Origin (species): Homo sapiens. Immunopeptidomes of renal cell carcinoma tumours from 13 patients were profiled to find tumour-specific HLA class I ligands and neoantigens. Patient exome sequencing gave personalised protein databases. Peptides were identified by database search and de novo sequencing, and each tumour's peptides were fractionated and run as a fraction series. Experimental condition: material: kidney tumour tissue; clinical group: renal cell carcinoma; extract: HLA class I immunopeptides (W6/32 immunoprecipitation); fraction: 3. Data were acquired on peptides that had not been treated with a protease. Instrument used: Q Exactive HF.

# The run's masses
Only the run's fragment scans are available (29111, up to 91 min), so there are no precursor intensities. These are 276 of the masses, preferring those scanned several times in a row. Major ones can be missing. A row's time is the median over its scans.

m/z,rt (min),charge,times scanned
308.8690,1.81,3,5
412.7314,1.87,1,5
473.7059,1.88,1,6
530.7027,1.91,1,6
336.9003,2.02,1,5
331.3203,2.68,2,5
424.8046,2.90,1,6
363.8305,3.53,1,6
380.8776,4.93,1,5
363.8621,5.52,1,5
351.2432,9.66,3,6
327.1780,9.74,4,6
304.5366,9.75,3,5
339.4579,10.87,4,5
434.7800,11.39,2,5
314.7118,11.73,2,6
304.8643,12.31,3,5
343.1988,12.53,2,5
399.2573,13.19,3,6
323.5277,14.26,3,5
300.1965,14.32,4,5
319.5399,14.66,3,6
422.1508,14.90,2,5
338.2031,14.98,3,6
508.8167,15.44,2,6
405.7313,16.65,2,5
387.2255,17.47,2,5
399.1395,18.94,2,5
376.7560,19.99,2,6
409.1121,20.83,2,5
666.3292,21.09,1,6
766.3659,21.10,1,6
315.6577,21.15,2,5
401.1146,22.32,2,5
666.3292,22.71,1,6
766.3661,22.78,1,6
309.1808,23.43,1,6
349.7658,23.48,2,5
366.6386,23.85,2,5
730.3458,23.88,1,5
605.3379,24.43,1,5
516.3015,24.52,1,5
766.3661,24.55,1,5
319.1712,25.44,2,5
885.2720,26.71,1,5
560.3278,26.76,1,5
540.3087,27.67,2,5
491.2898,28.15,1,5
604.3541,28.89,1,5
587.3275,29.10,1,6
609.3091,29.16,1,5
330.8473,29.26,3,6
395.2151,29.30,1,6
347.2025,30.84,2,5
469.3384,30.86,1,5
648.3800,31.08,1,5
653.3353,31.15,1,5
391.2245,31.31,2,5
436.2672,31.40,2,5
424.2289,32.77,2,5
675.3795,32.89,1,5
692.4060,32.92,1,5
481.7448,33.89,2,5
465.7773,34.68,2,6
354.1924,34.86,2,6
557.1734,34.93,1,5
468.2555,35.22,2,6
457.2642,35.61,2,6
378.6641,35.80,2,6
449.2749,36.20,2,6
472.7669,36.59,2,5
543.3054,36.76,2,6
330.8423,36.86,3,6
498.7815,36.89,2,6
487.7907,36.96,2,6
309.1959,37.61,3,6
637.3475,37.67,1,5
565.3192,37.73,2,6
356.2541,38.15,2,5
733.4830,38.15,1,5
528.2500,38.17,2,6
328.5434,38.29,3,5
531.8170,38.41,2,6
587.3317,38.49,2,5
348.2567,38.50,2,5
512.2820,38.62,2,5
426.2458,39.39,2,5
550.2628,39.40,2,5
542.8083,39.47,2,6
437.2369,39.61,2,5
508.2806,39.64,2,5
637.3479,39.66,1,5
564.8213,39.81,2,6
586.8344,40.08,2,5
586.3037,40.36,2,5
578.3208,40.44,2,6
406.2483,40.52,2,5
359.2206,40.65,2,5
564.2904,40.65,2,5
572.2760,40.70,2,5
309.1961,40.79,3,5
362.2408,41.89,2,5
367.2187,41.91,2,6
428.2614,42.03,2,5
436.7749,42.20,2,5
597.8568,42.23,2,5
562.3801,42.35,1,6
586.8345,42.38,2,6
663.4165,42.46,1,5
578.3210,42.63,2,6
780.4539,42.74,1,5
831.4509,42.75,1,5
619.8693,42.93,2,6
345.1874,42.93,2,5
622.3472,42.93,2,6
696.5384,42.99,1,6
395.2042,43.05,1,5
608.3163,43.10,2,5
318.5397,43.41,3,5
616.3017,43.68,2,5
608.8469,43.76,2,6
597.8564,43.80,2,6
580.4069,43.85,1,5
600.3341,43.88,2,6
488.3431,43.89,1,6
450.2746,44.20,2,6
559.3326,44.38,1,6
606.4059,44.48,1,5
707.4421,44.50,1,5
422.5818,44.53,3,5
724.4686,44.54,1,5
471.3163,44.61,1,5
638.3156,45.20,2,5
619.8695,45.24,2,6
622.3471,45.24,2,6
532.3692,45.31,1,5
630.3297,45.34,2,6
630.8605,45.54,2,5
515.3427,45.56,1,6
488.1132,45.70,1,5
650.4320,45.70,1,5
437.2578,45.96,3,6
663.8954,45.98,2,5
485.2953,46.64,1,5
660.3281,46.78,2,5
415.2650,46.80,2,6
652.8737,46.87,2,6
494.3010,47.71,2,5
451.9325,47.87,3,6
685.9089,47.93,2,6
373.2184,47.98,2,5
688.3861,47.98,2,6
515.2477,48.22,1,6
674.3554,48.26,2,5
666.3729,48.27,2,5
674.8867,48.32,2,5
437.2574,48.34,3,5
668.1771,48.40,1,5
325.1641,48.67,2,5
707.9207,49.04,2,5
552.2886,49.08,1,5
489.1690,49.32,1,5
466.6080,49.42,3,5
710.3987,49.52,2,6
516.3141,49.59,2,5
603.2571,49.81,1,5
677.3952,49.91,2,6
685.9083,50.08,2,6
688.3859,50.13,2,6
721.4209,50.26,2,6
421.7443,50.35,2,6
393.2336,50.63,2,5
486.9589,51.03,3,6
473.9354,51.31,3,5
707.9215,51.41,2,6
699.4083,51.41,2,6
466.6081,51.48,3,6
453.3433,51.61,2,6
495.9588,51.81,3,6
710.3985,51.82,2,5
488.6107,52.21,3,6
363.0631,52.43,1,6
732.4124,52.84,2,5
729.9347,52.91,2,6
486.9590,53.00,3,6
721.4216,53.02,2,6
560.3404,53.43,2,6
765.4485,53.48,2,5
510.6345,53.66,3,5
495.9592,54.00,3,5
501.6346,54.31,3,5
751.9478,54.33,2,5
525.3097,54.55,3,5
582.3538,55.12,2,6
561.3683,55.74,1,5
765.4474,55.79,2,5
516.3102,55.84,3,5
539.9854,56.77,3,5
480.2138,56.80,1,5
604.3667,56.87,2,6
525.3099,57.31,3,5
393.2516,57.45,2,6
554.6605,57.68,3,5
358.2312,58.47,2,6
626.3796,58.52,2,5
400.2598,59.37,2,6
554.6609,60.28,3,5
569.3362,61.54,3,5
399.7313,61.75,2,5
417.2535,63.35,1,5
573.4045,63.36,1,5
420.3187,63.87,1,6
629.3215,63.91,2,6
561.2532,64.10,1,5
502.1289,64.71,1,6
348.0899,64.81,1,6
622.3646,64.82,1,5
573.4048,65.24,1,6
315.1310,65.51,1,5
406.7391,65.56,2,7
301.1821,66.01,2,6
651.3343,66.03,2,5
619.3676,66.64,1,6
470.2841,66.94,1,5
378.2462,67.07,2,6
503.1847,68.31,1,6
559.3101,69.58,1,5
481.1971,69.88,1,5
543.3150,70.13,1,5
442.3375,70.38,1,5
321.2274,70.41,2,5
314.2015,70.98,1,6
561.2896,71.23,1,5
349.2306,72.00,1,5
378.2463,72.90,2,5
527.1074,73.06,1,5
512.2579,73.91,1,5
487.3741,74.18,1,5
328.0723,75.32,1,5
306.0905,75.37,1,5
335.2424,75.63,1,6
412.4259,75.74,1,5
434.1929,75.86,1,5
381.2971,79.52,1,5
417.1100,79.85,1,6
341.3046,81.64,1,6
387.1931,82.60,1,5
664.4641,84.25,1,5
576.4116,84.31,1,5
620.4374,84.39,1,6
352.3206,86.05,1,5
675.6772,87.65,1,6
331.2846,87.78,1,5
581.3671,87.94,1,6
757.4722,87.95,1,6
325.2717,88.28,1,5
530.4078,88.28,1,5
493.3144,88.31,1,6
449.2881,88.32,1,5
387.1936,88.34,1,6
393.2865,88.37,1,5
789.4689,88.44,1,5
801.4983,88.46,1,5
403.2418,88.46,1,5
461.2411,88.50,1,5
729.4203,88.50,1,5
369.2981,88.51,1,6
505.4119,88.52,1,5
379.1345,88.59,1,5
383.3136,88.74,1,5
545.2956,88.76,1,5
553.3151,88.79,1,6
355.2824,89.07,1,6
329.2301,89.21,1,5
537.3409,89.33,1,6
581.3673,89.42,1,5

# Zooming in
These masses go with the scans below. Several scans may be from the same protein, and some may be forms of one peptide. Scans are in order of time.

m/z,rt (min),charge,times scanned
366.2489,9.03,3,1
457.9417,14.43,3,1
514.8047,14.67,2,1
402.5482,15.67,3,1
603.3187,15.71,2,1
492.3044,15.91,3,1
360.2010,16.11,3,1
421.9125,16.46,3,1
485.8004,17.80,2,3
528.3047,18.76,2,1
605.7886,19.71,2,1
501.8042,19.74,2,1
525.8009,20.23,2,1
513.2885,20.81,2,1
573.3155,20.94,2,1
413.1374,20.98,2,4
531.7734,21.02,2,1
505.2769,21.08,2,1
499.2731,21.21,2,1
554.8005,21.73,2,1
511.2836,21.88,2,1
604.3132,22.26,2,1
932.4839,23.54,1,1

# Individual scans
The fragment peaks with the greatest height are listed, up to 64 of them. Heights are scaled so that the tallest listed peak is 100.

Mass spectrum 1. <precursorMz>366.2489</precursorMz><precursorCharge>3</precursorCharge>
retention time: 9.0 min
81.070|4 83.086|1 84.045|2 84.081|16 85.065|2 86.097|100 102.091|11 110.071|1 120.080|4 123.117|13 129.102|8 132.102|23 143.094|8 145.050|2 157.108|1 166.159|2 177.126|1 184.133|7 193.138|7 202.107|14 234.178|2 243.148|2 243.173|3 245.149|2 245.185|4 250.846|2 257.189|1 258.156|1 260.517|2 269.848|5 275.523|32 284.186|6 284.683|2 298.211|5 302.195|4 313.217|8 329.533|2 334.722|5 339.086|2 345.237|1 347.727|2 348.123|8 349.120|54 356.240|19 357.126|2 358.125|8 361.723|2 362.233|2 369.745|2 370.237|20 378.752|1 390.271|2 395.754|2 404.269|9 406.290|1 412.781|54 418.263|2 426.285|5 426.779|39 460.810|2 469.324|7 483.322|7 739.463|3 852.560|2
Peptide: RRLKNAIII
Confidence in the match: very high
Also possible: none in contention
From: Ubiquitin-protein ligase E3C (UBE3C, Q15386)
Peak identities: 84.081 imm. K-NH3, 86.097 imm. L/I, 132.102 y1+, 157.108 b2++, 245.185 y2+, 298.211 internal AII, 334.722 b5++, 361.723 b6-NH3++, 370.237 b6++, 418.263 b7-NH3++, 426.779 b7++, 483.322 b8++, 739.463 b6+, 852.560 b7+

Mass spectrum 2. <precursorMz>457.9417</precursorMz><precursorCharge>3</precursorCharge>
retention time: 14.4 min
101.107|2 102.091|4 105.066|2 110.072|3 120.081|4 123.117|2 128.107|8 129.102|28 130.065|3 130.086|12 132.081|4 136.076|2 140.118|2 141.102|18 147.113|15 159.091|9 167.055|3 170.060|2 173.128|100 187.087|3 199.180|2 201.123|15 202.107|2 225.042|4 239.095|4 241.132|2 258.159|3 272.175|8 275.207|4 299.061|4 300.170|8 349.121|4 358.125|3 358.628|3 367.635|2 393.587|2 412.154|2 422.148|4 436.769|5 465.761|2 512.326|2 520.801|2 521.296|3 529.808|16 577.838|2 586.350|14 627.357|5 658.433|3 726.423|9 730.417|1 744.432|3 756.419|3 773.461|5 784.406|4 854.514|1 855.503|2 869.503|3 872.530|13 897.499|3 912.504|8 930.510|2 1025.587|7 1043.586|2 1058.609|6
Peptide: SIIWVDRNLKK
Confidence in the match: very high
Also possible: none in contention
From: Low-density lipoprotein receptor-related protein 2 (LRP2, P98164)
Peak identities: 101.107 imm. K, 129.102 y1-H2O+, 130.086 y1-NH3+, 147.113 y1+, 159.091 imm. W, 173.128 a2+, 201.123 b2+, 272.175 internal IW-CO, 275.207 y2+, 300.170 internal IW, 436.769 y7++, 512.326 internal IIWV, 520.801 y8-H2O++, 521.296 y8-NH3++, 529.808 y8++, 577.838 y9-NH3++, 586.350 y9++, 658.433 y5+, 773.461 y6+, 854.514 y7-H2O+, 855.503 y7-NH3+, 872.530 y7+, 1058.609 y8+

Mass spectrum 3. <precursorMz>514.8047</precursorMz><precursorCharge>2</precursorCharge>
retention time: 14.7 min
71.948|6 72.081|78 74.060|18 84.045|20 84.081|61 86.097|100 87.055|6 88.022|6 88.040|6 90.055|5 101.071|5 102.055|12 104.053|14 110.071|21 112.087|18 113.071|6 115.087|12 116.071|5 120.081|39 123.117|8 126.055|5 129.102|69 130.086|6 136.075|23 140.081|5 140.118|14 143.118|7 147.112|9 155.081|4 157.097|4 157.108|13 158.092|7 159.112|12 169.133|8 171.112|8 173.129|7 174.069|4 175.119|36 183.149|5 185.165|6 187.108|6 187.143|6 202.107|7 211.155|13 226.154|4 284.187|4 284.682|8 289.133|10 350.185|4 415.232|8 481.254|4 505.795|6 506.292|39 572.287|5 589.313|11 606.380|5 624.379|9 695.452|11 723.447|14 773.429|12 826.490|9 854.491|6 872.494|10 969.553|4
Peptide: RVALPSVMR
Confidence in the match: very high
Also possible: none in contention
From: Mucolipin-1 (MCOLN1, Q9GZU1)
Peak identities: 72.081 imm. V, 86.097 imm. L/I, 104.053 imm. M, 112.087 imm. R-NH3, 157.108 y1-H2O+, 158.092 y1-NH3+, 175.119 y1+, 289.133 y2-NH3+, 505.795 parent-H2O++, 506.292 parent-NH3++, 572.287 y5-NH3+, 589.313 y5+, 606.380 b6-H2O+, 624.379 b6+, 695.452 a7+, 723.447 b7+, 773.429 y7+, 826.490 a8+, 854.491 b8+, 872.494 y8+

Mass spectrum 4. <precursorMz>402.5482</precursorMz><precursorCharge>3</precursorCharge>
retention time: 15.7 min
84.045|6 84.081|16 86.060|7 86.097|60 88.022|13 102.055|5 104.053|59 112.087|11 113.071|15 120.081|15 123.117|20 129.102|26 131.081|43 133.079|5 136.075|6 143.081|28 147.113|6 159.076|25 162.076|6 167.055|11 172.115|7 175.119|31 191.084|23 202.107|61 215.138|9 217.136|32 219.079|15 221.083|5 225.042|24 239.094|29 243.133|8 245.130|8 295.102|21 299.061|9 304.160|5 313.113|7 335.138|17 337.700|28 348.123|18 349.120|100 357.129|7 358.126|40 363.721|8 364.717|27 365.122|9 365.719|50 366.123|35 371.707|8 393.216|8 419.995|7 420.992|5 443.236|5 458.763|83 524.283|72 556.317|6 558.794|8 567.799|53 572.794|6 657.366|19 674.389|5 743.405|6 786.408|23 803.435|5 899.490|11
Peptide: ASMLETLRER
Confidence in the match: very high
Also possible: none in contention
From: Caveolae-associated protein 3 (CAVIN3, Q969G5)
Peak identities: 84.045 imm. E-H2O, 86.097 imm. L/I, 102.055 imm. E, 104.053 imm. M, 112.087 imm. R-NH3, 131.081 a2+, 159.076 b2+, 175.119 y1+, 191.084 internal SM-CO, 215.138 internal TL, 217.136 internal ML-CO, 219.079 internal SM, 243.133 internal LE, 245.130 internal ML, 304.160 y2+, 337.700 y5++, 393.216 y6-H2O++, 443.236 y3-NH3+, 458.763 y7++, 524.283 y8++, 556.317 y4-NH3+, 558.794 y9-H2O++, 567.799 y9++, 657.366 y5-NH3+, 674.389 y5+, 786.408 y6-NH3+, 803.435 y6+, 899.490 y7-NH3+

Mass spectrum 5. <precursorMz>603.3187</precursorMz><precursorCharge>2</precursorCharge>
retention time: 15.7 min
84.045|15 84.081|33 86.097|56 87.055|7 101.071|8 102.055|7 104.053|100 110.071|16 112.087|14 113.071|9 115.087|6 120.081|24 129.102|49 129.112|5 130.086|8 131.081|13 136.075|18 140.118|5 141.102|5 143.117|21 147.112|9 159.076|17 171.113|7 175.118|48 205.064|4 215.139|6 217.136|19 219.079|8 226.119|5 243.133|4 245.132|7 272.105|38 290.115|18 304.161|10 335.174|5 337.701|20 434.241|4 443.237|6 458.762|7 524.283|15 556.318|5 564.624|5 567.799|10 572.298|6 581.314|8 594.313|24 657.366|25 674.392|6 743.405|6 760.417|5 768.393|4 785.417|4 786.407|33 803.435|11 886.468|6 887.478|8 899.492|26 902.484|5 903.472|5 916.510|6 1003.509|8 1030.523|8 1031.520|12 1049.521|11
Same neutral mass as scan 4, in a different charge state and at about the same time. Recurring here: that scan's y1+, y2+, y5+, y5++, y6+, y7++, y8++ and y9++.
Peptide: ASMLETLRER
Confidence in the match: very high
Also possible: none in contention
From: Caveolae-associated protein 3 (CAVIN3, Q969G5)
Peak identities: 84.045 imm. E-H2O, 86.097 imm. L/I, 102.055 imm. E, 104.053 imm. M, 112.087 imm. R-NH3, 129.112 imm. R, 131.081 a2+, 159.076 b2+, 175.118 y1+, 215.139 internal TL, 217.136 internal ML-CO, 219.079 internal SM, 243.133 internal LE, 245.132 internal ML, 272.105 b3-H2O+, 290.115 b3+, 304.161 y2+, 337.701 y5++, 443.237 y3-NH3+, 458.762 y7++, 524.283 y8++, 556.318 y4-NH3+, 567.799 y9++, 594.313 parent-H2O++, 657.366 y5-NH3+, 674.392 y5+, 785.417 y6-H2O+, 786.407 y6-NH3+, 803.435 y6+, 899.492 y7-NH3+, 916.510 y7+, 1003.509 a9+, 1030.523 y8-NH3+, 1031.520 b9+

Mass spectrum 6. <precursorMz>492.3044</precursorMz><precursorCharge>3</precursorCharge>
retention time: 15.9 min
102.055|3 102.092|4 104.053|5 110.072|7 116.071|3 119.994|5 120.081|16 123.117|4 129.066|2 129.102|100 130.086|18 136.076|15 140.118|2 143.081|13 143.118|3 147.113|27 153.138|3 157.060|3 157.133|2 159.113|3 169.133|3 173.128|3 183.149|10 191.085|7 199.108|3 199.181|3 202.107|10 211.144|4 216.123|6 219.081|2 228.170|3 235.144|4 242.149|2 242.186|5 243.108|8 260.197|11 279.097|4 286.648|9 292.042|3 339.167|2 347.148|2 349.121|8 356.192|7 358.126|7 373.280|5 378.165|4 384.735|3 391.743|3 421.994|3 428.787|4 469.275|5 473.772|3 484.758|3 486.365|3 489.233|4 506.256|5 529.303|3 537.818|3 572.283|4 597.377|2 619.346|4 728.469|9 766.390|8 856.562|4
Peptide: KVYDLKNQIILK
Confidence in the match: very high
Also possible: none in contention
From: (E3-independent) E2 ubiquitin-conjugating enzyme (UBE2O, Q9C0C9)
Peak identities: 129.102 y1-H2O+, 130.086 y1-NH3+, 136.076 imm. Y, 147.113 y1+, 211.144 b2-NH3+, 228.170 b2+, 242.186 y2-H2O+, 260.197 y2+, 356.192 internal NQI, 373.280 y3+, 378.165 internal VYD, 428.787 y7++, 469.275 internal NQII, 486.365 y4+, 489.233 b4-NH3+, 506.256 b4+, 619.346 b5+, 728.469 y6+, 856.562 y7+

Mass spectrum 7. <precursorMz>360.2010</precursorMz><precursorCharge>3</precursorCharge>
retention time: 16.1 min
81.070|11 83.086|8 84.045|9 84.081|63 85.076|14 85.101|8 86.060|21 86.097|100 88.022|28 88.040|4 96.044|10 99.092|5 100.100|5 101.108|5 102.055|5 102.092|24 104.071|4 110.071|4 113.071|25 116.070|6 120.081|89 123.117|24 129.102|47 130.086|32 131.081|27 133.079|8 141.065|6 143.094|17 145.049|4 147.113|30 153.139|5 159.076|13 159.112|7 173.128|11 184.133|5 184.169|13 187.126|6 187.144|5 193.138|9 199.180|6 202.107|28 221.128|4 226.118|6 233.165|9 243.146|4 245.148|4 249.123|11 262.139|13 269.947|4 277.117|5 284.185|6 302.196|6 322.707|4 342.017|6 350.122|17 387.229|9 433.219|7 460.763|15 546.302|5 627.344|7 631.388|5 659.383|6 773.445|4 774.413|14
Peptide: GTFERLLDK
Confidence in the match: very high
Also possible: none in contention
From: Hepatocyte growth factor-regulated tyrosine kinase substrate (HGS, O14964)
Peak identities: 84.045 imm. E-H2O, 84.081 imm. K-NH3, 86.097 imm. L/I, 88.040 imm. D, 101.108 imm. K, 102.055 imm. E, 120.081 imm. F, 129.102 y1-H2O+, 130.086 y1-NH3+, 131.081 a2+, 141.065 b2-H2O+, 147.113 y1+, 159.076 b2+, 262.139 y2+, 322.707 y5++, 387.229 y6++, 433.219 internal FER, 460.763 y7++, 546.302 internal FERL, 773.445 y6+

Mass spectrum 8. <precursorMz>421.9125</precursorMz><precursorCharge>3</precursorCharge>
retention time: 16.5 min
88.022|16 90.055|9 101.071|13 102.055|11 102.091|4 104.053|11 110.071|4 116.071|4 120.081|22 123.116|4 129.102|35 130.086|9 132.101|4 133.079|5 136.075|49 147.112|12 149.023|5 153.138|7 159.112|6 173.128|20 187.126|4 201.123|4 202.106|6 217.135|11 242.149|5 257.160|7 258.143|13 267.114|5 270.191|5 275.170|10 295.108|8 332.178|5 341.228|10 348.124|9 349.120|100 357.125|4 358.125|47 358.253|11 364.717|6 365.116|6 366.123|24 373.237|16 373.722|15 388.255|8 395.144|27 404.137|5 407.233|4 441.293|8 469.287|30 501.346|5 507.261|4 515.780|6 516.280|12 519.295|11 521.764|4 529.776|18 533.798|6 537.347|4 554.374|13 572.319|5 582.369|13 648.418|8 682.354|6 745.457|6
Peptide: RIAQLYMIQK
Confidence in the match: very high
Also possible: none in contention
From: Membrane-associated phosphatidylinositol transfer protein 2 (PITPNM2, Q9BZ72)
Peak identities: 101.071 imm. Q, 104.053 imm. M, 129.102 y1-H2O+, 130.086 y1-NH3+, 136.075 imm. Y, 147.112 y1+, 257.160 y2-H2O+, 258.143 y2-NH3+, 270.191 b2+, 275.170 y2+, 332.178 y8+++, 341.228 b3+, 388.255 y3+, 441.293 a4+, 469.287 b4+, 519.295 y4+, 554.374 a5+, 582.369 b5+, 682.354 y5+

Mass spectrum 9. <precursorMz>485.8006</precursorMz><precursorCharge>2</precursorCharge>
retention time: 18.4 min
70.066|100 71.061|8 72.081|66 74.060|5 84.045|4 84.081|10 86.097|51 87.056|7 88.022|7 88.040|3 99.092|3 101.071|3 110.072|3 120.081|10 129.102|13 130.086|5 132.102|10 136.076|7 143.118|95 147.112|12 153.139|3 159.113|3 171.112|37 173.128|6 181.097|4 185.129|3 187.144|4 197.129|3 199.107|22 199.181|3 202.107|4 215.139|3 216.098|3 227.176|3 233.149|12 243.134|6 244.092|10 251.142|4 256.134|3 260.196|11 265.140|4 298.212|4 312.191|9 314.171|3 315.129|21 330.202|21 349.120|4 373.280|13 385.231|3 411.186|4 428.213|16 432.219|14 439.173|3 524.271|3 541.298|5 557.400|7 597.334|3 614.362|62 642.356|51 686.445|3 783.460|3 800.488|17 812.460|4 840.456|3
Peptide: AVNEAILLK
Confidence in the match: very high
Also possible: none in contention
From: Fanconi anemia group C protein (FANCC, Q00597)
Peak identities: 72.081 imm. V, 84.045 imm. E-H2O, 84.081 imm. K-NH3, 86.097 imm. L/I, 87.056 imm. N, 129.102 y1-H2O+, 130.086 y1-NH3+, 143.118 a2+, 147.112 y1+, 171.112 b2+, 260.196 y2+, 298.212 internal AIL, 314.171 internal EAI, 315.129 internal NEA, 373.280 y3+, 428.213 internal NEAI, 557.400 y5+, 686.445 y6+, 783.460 y7-NH3+, 800.488 y7+

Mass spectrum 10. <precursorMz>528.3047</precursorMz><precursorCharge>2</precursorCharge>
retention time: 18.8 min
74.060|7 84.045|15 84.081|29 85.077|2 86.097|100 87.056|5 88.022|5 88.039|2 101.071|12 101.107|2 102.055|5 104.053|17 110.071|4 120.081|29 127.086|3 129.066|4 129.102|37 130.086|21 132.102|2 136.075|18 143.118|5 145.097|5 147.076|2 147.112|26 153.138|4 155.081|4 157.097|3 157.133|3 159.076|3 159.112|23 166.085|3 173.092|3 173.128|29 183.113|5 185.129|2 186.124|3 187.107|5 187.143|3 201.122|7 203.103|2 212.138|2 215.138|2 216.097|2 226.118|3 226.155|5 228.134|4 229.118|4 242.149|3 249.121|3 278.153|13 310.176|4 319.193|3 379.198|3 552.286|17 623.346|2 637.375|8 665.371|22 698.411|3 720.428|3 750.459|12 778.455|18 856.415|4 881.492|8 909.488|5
Peptide: [Gln->pyro-Glu]-QVARNLIMK
Confidence in the match: moderate
Also possible: none in contention
From: Pre-mRNA-processing factor 6 (PRPF6, O94906), if the peptide is right
Peak identities: 84.045 a1+, 84.081 imm. K-NH3, 86.097 imm. L/I, 87.056 imm. N, 101.071 imm. Q, 101.107 imm. K, 104.053 imm. M, 129.102 y1-H2O+, 130.086 y1-NH3+, 147.112 y1+, 183.113 a2+, 228.134 internal NL, 278.153 y2+, 552.286 b5+, 637.375 a6+, 665.371 b6+, 750.459 a7+, 778.455 b7+, 881.492 a8+, 909.488 b8+

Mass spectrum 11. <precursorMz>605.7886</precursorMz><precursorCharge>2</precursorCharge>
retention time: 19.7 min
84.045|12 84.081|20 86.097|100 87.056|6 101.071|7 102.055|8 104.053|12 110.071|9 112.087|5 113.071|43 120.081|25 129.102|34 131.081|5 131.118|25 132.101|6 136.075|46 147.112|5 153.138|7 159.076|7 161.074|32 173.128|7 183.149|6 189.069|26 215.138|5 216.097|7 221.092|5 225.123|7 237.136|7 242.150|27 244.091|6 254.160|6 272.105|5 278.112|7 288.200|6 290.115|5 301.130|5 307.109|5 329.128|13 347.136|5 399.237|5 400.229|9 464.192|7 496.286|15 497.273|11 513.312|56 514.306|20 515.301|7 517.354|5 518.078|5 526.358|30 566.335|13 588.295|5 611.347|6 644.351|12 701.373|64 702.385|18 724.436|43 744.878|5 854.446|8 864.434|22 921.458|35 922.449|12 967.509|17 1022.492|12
Peptide: GMTGYGMPRQI
Confidence in the match: very high
Also possible: none in contention
From: Transgelin-2 (TAGLN2, P37802) (or a close relative)
Peak identities: 84.045 imm. Q-NH3, 86.097 imm. L/I, 101.071 imm. Q, 104.053 imm. M, 112.087 imm. R-NH3, 131.081 internal TG-CO, 132.101 y1+, 136.075 imm. Y, 159.076 internal TG, 161.074 a2+, 189.069 b2+, 221.092 internal GY, 242.150 y2-H2O+, 254.160 internal PR, 272.105 b3-H2O+, 278.112 internal GYG, 290.115 b3+, 329.128 b4-H2O+, 347.136 b4+, 399.237 y3-NH3+, 496.286 y4-NH3+, 513.312 y4+, 644.351 y5+, 701.373 y6+, 702.385 y6+ isotope, 864.434 y7+, 921.458 y8+, 922.449 y8+ isotope

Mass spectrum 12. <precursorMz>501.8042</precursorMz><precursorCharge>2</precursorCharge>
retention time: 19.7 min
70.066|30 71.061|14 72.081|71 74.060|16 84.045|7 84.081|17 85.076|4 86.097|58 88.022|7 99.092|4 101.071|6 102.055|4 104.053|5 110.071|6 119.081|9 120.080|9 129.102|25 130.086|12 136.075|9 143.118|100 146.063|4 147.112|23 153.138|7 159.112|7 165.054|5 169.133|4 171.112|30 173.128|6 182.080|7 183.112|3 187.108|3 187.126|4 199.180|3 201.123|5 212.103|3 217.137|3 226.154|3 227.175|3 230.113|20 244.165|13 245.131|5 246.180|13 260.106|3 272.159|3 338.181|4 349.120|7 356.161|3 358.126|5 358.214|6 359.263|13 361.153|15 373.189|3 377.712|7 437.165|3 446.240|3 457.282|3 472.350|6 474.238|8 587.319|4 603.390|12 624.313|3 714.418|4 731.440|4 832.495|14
Peptide: AVTQMILVK
Confidence in the match: very high
Also possible: none in contention
From: CD109 antigen (CD109, Q6YHK3)
Peak identities: 72.081 imm. V, 74.060 imm. T, 84.045 imm. Q-NH3, 84.081 imm. K-NH3, 86.097 imm. L/I, 101.071 imm. Q, 104.053 imm. M, 129.102 y1-H2O+, 130.086 y1-NH3+, 143.118 a2+, 147.112 y1+, 171.112 b2+, 173.128 internal VT-CO, 183.112 internal VT-H2O, 199.180 internal IL-CO, 201.123 internal VT, 212.103 internal TQ-H2O, 217.137 internal MI-CO, 227.175 internal IL, 230.113 internal TQ, 244.165 a3+, 245.131 internal MI, 246.180 y2+, 260.106 internal QM, 272.159 b3+, 358.214 internal MIL, 359.263 y3+, 361.153 internal TQM, 373.189 internal QMI, 457.282 y8-H2O++, 472.350 y4+, 474.238 internal TQMI, 603.390 y5+, 714.418 y6-NH3+, 731.440 y6+, 832.495 y7+

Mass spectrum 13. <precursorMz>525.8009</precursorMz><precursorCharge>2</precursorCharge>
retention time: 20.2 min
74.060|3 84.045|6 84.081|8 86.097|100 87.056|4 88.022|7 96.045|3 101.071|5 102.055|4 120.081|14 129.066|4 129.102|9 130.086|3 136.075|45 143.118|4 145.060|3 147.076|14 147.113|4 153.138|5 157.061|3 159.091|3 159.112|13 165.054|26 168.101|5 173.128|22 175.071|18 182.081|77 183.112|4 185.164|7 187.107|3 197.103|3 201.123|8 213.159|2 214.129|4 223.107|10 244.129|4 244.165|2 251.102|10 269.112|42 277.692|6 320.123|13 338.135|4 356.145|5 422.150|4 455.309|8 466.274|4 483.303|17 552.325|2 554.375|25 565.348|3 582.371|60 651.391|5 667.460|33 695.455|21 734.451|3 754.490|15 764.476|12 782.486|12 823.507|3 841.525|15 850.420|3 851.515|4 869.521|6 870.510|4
Peptide: GRIGVVISSY
Confidence in the match: very high
Also possible: none in contention
From: Tensin-3 (TNS3, Q68CZ2)
Peak identities: 86.097 imm. L/I, 136.075 imm. Y, 147.076 internal SS-CO, 157.061 internal SS-H2O, 173.128 internal IS-CO, 175.071 internal SS, 182.081 y1+, 183.112 internal IS-H2O, 185.164 internal VI-CO, 197.103 b2-NH3+, 201.123 internal IS, 213.159 internal VI, 214.129 b2+, 251.102 y2-H2O+, 269.112 y2+, 338.135 y3-H2O+, 356.145 y3+, 455.309 a5+, 466.274 b5-NH3+, 483.303 b5+, 554.375 a6+, 565.348 b6-NH3+, 582.371 b6+, 667.460 a7+, 695.455 b7+, 754.490 a8+, 764.476 b8-H2O+, 782.486 b8+, 841.525 a9+, 851.515 b9-H2O+, 869.521 b9+, 870.510 b9+ isotope

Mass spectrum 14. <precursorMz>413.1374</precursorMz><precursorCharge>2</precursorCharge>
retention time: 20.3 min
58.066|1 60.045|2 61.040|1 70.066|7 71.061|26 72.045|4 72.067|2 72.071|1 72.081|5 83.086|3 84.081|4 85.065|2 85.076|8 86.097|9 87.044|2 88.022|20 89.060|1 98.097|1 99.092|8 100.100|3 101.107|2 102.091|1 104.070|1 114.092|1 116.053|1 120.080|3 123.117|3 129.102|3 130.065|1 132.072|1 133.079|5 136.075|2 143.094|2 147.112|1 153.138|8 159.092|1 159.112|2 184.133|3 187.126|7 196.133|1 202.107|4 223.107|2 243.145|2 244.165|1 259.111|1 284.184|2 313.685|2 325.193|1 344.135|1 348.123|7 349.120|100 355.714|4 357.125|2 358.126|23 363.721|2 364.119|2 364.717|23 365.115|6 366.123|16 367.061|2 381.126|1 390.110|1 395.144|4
Peptide: no peptide assigned

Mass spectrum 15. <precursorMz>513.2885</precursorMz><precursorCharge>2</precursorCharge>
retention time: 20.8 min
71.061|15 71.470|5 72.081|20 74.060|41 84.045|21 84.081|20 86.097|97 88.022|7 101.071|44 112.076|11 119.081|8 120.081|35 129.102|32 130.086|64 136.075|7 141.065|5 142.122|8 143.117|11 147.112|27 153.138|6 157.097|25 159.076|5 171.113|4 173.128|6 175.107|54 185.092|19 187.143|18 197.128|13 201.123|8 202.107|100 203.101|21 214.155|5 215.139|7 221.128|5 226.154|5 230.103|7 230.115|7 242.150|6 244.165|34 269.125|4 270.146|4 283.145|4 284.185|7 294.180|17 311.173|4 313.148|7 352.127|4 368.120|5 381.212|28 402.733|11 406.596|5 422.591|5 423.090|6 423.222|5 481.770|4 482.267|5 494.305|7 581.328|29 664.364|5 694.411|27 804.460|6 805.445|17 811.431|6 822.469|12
Peptide: ITFYTGVPK
Confidence in the match: very high
Also possible: none in contention
From: Coagulation factor XIII A chain (F13A1, P00488)
Peak identities: 72.081 imm. V, 74.060 imm. T, 84.081 imm. K-NH3, 86.097 imm. L/I, 120.081 imm. F, 129.102 y1-H2O+, 130.086 y1-NH3+, 136.075 imm. Y, 147.112 y1+, 187.143 a2+, 197.128 b2-H2O+, 215.139 b2+, 226.154 y2-H2O+, 242.150 y5-H2O++, 244.165 y2+, 664.364 y6+, 811.431 y7+

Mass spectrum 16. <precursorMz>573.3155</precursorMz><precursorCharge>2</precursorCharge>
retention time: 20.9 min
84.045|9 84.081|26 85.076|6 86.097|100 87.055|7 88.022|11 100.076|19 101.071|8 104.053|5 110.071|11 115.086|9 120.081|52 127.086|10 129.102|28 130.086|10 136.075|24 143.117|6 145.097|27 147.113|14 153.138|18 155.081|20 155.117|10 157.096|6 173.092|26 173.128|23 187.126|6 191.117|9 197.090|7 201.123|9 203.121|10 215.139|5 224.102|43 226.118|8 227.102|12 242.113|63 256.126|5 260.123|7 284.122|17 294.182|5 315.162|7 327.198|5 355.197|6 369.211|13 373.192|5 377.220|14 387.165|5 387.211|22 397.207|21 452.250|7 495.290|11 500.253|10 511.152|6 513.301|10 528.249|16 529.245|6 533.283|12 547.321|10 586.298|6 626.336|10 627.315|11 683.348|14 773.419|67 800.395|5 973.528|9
Peptide: ATSLPEGIMVK
Confidence in the match: very high
Also possible: none in contention
From: (E3-independent) E2 ubiquitin-conjugating enzyme (UBE2O, Q9C0C9)
Peak identities: 84.045 imm. E-H2O, 84.081 imm. K-NH3, 86.097 imm. L/I, 104.053 imm. M, 129.102 y1-H2O+, 130.086 y1-NH3+, 145.097 a2+, 147.113 y1+, 155.081 b2-H2O+, 173.092 b2+, 173.128 internal SL-CO, 201.123 internal SL, 227.102 internal PE, 242.113 b3-H2O+, 260.123 b3+, 284.122 internal PEG, 355.197 b4-H2O+, 377.220 y3+, 387.211 y7++, 397.207 internal LPEG, 452.250 b5-H2O+, 528.249 internal PEGIM, 529.245 internal PEGIM isotope, 547.321 y5+, 627.315 internal PEGIMV, 773.419 y7+, 973.528 y9+

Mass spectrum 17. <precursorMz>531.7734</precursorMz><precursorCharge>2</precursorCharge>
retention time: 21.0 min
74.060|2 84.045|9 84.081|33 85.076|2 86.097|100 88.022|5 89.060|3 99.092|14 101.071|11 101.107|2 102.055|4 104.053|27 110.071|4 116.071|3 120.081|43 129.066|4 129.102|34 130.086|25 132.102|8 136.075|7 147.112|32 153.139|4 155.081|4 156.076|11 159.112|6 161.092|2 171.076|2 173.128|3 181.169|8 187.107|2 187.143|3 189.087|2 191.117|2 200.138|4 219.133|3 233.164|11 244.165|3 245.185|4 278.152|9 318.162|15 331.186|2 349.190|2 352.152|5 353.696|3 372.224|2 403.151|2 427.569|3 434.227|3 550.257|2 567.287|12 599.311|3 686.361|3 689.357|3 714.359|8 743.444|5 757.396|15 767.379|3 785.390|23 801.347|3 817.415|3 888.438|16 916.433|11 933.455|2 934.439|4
Peptide: [Gln->pyro-Glu]-QALDRFAMK
Confidence in the match: very high
Also possible: none in contention
From: Tensin-3 (TNS3, Q68CZ2) (or a close relative)
Peak identities: 84.045 a1+, 84.081 imm. K-NH3, 86.097 imm. L/I, 101.071 imm. Q, 101.107 imm. K, 104.053 imm. M, 120.081 imm. F, 129.102 y1-H2O+, 130.086 y1-NH3+, 147.112 y1+, 155.081 a2+, 278.152 y2+, 349.190 y3+, 550.257 b5-NH3+, 567.287 b5+, 686.361 a6+, 714.359 b6+, 757.396 a7+, 767.379 y6+, 785.390 b7+, 888.438 a8+, 916.433 b8+

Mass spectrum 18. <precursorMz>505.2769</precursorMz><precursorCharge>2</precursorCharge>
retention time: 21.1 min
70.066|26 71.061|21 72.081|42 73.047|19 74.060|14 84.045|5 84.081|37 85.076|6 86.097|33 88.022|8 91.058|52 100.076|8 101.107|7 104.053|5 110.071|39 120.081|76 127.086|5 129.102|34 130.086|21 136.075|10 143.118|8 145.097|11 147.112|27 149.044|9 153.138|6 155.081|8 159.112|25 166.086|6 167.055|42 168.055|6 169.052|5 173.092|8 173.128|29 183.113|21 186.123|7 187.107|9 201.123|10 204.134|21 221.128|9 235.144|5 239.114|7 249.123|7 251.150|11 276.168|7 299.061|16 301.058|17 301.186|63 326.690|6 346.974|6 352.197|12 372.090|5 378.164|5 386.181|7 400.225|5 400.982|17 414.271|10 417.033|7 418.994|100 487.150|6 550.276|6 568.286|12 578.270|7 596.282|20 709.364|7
Peptide: [Gln->pyro-Glu]-QVFTHLPGK
Confidence in the match: very high
Also possible: none in contention
From: Exocyst complex component 6 (EXOC6, Q8TAG9)
Peak identities: 70.066 imm. P, 72.081 imm. V, 74.060 imm. T, 84.045 a1+, 84.081 imm. K-NH3, 86.097 imm. L/I, 101.107 imm. K, 110.071 imm. H, 120.081 imm. F, 127.086 internal PG-CO, 129.102 y1-H2O+, 130.086 y1-NH3+, 147.112 y1+, 155.081 internal PG, 183.113 a2+, 186.123 y2-H2O+, 187.107 y2-NH3+, 204.134 y2+, 221.128 internal FT-CO, 239.114 internal TH, 249.123 internal FT, 251.150 internal HL, 276.168 y5++, 301.186 y3+, 326.690 y6++, 352.197 internal THL, 386.181 internal FTH, 400.225 y7++, 414.271 y4+, 568.286 a5+, 578.270 b5-H2O+, 596.282 b5+, 709.364 b6+

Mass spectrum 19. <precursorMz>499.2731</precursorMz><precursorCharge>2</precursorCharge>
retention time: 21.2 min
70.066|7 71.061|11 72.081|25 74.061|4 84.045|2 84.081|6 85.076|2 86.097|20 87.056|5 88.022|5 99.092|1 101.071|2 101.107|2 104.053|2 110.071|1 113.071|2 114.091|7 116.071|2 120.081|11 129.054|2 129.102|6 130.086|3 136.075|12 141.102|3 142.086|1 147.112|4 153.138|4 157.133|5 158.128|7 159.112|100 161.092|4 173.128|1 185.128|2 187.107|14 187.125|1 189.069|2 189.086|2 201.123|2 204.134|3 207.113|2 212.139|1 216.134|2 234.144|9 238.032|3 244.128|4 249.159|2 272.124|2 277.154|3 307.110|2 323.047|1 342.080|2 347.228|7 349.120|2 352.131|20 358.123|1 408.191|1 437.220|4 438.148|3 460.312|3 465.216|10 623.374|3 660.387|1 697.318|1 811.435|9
Peptide: SVGMYLISK
Confidence in the match: very high
Also possible: none in contention
From: Asparagine synthetase [glutamine-hydrolyzing] (ASNS, P08243)
Peak identities: 72.081 imm. V, 84.081 imm. K-NH3, 86.097 imm. L/I, 101.107 imm. K, 104.053 imm. M, 129.102 y1-H2O+, 130.086 y1-NH3+, 136.075 imm. Y, 147.112 y1+, 159.112 a2+, 173.128 internal IS-CO, 187.107 b2+, 189.069 internal GM, 201.123 internal IS, 216.134 a3+, 234.144 y2+, 244.128 b3+, 249.159 internal YL-CO, 277.154 internal YL, 347.228 y3+, 352.131 internal GMY, 408.191 internal MYL, 460.312 y4+, 465.216 internal GMYL, 623.374 y5+, 811.435 y7+

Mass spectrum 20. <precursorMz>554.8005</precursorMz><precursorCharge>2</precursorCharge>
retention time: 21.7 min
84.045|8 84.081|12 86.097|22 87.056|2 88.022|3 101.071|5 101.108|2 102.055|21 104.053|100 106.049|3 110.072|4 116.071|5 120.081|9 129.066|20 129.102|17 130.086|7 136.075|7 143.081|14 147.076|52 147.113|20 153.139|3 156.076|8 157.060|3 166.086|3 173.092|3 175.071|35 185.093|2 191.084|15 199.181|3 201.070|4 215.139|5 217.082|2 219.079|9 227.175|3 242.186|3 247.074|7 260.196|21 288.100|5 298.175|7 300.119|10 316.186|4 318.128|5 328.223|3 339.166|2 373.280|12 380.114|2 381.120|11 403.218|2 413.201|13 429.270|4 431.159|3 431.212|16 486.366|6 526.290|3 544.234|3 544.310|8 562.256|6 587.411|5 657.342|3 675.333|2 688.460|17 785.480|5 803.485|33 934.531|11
Peptide: SSMDTTLILK
Confidence in the match: very high
Also possible: none in contention
From: Centrosomal protein of 170 kDa (CEP170, Q5SW79)
Peak identities: 84.081 imm. K-NH3, 86.097 imm. L/I, 101.108 imm. K, 104.053 imm. M, 129.102 y1-H2O+, 130.086 y1-NH3+, 147.076 a2+, 147.113 y1+, 157.060 b2-H2O+, 175.071 b2+, 191.084 internal SM-CO, 199.181 internal LI-CO, 201.070 internal SM-H2O, 215.139 internal TL, 217.082 internal DT, 219.079 internal SM, 227.175 internal LI, 242.186 y2-H2O+, 247.074 internal MD, 260.196 y2+, 288.100 b3-H2O+, 298.175 internal TTL-H2O, 300.119 internal DTT-H2O, 316.186 internal TTL, 318.128 internal DTT, 328.223 internal TLI, 373.280 y3+, 429.270 internal TTLI, 431.212 internal DTTL, 486.366 y4+, 587.411 y5+, 688.460 y6+, 785.480 y7-H2O+, 803.485 y7+, 934.531 y8+

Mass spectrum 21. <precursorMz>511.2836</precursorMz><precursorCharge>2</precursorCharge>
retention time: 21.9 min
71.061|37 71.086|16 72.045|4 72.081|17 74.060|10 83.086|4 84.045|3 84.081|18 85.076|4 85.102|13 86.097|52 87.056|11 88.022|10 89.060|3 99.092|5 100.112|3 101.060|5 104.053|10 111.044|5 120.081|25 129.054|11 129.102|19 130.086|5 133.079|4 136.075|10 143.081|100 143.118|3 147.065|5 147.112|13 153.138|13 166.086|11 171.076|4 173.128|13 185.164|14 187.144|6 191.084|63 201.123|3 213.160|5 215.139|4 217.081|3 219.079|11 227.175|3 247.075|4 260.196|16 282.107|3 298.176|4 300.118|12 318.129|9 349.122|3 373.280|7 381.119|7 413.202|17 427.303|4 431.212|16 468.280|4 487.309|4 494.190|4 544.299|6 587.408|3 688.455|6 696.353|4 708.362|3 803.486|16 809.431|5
Against scan 20, this peptide measures about 87.03 Da lighter. Recurring here: that scan's y1+, y2+, y3+, y5+, y6+ and y7+.
Peptide: SMDTTLILK
Confidence in the match: very high
Also possible: none in contention
From: Centrosomal protein of 170 kDa (CEP170, Q5SW79)
Peak identities: 74.060 imm. T, 84.081 imm. K-NH3, 86.097 imm. L/I, 104.053 imm. M, 129.102 y1-H2O+, 130.086 y1-NH3+, 147.112 y1+, 191.084 a2+, 219.079 b2+, 260.196 y2+, 300.118 internal DTT-H2O, 318.129 internal DTT, 373.280 y3+, 431.212 internal DTTL, 587.408 y5+, 688.455 y6+, 803.486 y7+

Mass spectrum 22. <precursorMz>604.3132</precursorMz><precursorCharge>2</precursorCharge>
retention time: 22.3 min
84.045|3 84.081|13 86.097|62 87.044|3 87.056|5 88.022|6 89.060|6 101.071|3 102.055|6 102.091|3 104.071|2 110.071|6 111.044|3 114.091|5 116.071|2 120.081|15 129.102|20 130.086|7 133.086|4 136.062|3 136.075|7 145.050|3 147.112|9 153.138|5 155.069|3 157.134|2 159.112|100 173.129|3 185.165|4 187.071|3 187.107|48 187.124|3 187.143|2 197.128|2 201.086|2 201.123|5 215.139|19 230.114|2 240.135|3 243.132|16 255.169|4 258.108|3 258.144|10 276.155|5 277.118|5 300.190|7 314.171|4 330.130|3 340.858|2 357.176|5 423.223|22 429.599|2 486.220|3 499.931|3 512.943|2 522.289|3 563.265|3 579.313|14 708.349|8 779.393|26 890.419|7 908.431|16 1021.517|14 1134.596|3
Peptide: SVLEAEGVFEK
Confidence in the match: very high
Also possible: none in contention
From: CD109 antigen (CD109, Q6YHK3)
Peak identities: 84.045 imm. E-H2O, 84.081 imm. K-NH3, 86.097 imm. L/I, 102.055 imm. E, 120.081 imm. F, 129.102 y1-H2O+, 130.086 y1-NH3+, 147.112 y1+, 159.112 a2+, 187.071 internal EG, 187.107 b2+, 201.086 internal EA, 215.139 internal LE-CO, 243.132 internal LE, 258.108 internal AEG, 258.144 y2-H2O+, 276.155 y2+, 277.118 internal FE, 300.190 b3+, 314.171 internal LEA, 330.130 internal EAE, 357.176 internal AEGV, 423.223 y3+, 522.289 y4+, 579.313 y5+, 708.349 y6+, 779.393 y7+, 890.419 y8-H2O+, 908.431 y8+, 1021.517 y9+

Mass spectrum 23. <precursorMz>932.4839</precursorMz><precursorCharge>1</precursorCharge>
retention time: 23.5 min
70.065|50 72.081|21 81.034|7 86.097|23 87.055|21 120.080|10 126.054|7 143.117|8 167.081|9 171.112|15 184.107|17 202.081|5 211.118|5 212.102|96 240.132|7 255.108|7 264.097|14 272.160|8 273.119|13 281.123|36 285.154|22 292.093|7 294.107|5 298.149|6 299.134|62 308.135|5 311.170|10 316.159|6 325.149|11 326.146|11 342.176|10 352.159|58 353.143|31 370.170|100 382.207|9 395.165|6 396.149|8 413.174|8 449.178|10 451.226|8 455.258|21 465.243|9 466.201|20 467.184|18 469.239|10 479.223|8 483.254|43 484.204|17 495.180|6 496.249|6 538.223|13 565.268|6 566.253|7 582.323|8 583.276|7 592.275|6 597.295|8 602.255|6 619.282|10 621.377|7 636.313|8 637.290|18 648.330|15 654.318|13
Peptide: VANPNSAIF
Confidence in the match: very high
Also possible: none in contention
From: Eukaryotic translation initiation factor 4H (EIF4H, Q15056)
Peak identities: 70.065 imm. P, 72.081 imm. V, 86.097 imm. L/I, 87.055 imm. N, 120.080 imm. F, 143.117 a2+, 171.112 b2+, 255.108 internal NSA-H2O, 272.160 internal SAI, 273.119 internal NSA, 281.123 internal PNS-H2O, 285.154 b3+, 299.134 internal PNS, 326.146 internal NPN, 370.170 internal PNSA, 382.207 b4+, 413.174 internal NPNS, 479.223 b5-NH3+, 483.254 internal PNSAI, 496.249 b5+, 565.268 b6-H2O+, 566.253 b6-NH3+, 583.276 b6+, 636.313 b7-H2O+, 637.290 b7-NH3+, 648.330 y6+, 654.318 b7+

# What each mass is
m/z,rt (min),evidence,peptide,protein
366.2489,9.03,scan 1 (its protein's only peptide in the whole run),RRLKNAIII,UBE3C (rests on one peptide)
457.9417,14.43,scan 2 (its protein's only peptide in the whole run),SIIWVDRNLKK,LRP2 (rests on one peptide)
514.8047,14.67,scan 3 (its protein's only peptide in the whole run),RVALPSVMR,MCOLN1 (rests on one peptide)
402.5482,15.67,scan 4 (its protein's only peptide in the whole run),ASMLETLRER,CAVIN3 (rests on one peptide)
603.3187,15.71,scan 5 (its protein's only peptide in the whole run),ASMLETLRER,CAVIN3 (rests on one peptide)
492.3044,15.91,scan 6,KVYDLKNQIILK,UBE2O
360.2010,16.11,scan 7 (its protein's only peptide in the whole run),GTFERLLDK,HGS (rests on one peptide)
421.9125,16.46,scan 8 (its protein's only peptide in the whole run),RIAQLYMIQK,PITPNM2 (rests on one peptide)
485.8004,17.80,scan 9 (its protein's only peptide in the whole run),AVNEAILLK,FANCC (rests on one peptide)
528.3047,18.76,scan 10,[Gln->pyro-Glu]-QVARNLIMK (uncertain),"PRPF6, if the peptide is right"
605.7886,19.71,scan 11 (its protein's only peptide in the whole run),GMTGYGMPRQI,TAGLN2 (or a close relative) (rests on one peptide)
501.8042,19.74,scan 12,AVTQMILVK,CD109
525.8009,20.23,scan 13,GRIGVVISSY,TNS3
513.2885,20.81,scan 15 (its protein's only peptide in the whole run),ITFYTGVPK,F13A1 (rests on one peptide)
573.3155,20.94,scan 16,ATSLPEGIMVK,UBE2O
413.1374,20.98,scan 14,unknown,-
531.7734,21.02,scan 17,[Gln->pyro-Glu]-QALDRFAMK,TNS3 (or a close relative)
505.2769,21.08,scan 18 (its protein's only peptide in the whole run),[Gln->pyro-Glu]-QVFTHLPGK,EXOC6 (rests on one peptide)
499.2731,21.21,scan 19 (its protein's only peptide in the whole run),SVGMYLISK,ASNS (rests on one peptide)
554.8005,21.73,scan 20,SSMDTTLILK,CEP170
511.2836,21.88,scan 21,SMDTTLILK,CEP170
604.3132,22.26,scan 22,SVLEAEGVFEK,CD109
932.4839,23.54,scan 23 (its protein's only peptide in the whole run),VANPNSAIF,EIF4H (rests on one peptide)

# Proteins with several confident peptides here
- Scans 6 and 16: 2 peptides of (E3-independent) E2 ubiquitin-conjugating enzyme (UBE2O, Q9C0C9). These scans cover residues 212-223 and 966-976 of its 1292 residues.
- Scans 12 and 22: 2 peptides of CD109 antigen (CD109, Q6YHK3). These scans cover residues 72-82 and 844-852 of its 1445 residues.
- Scans 13 and 17: 2 peptides of Tensin-3 (TNS3, Q68CZ2). These scans cover residues 112-121 and 133-141 of its 1445 residues. 1 of the peptides could also come from a close relative.
- Scans 20 and 21: 2 peptides of Centrosomal protein of 170 kDa (CEP170, Q5SW79). These scans cover residues 886-895 of its 1584 residues.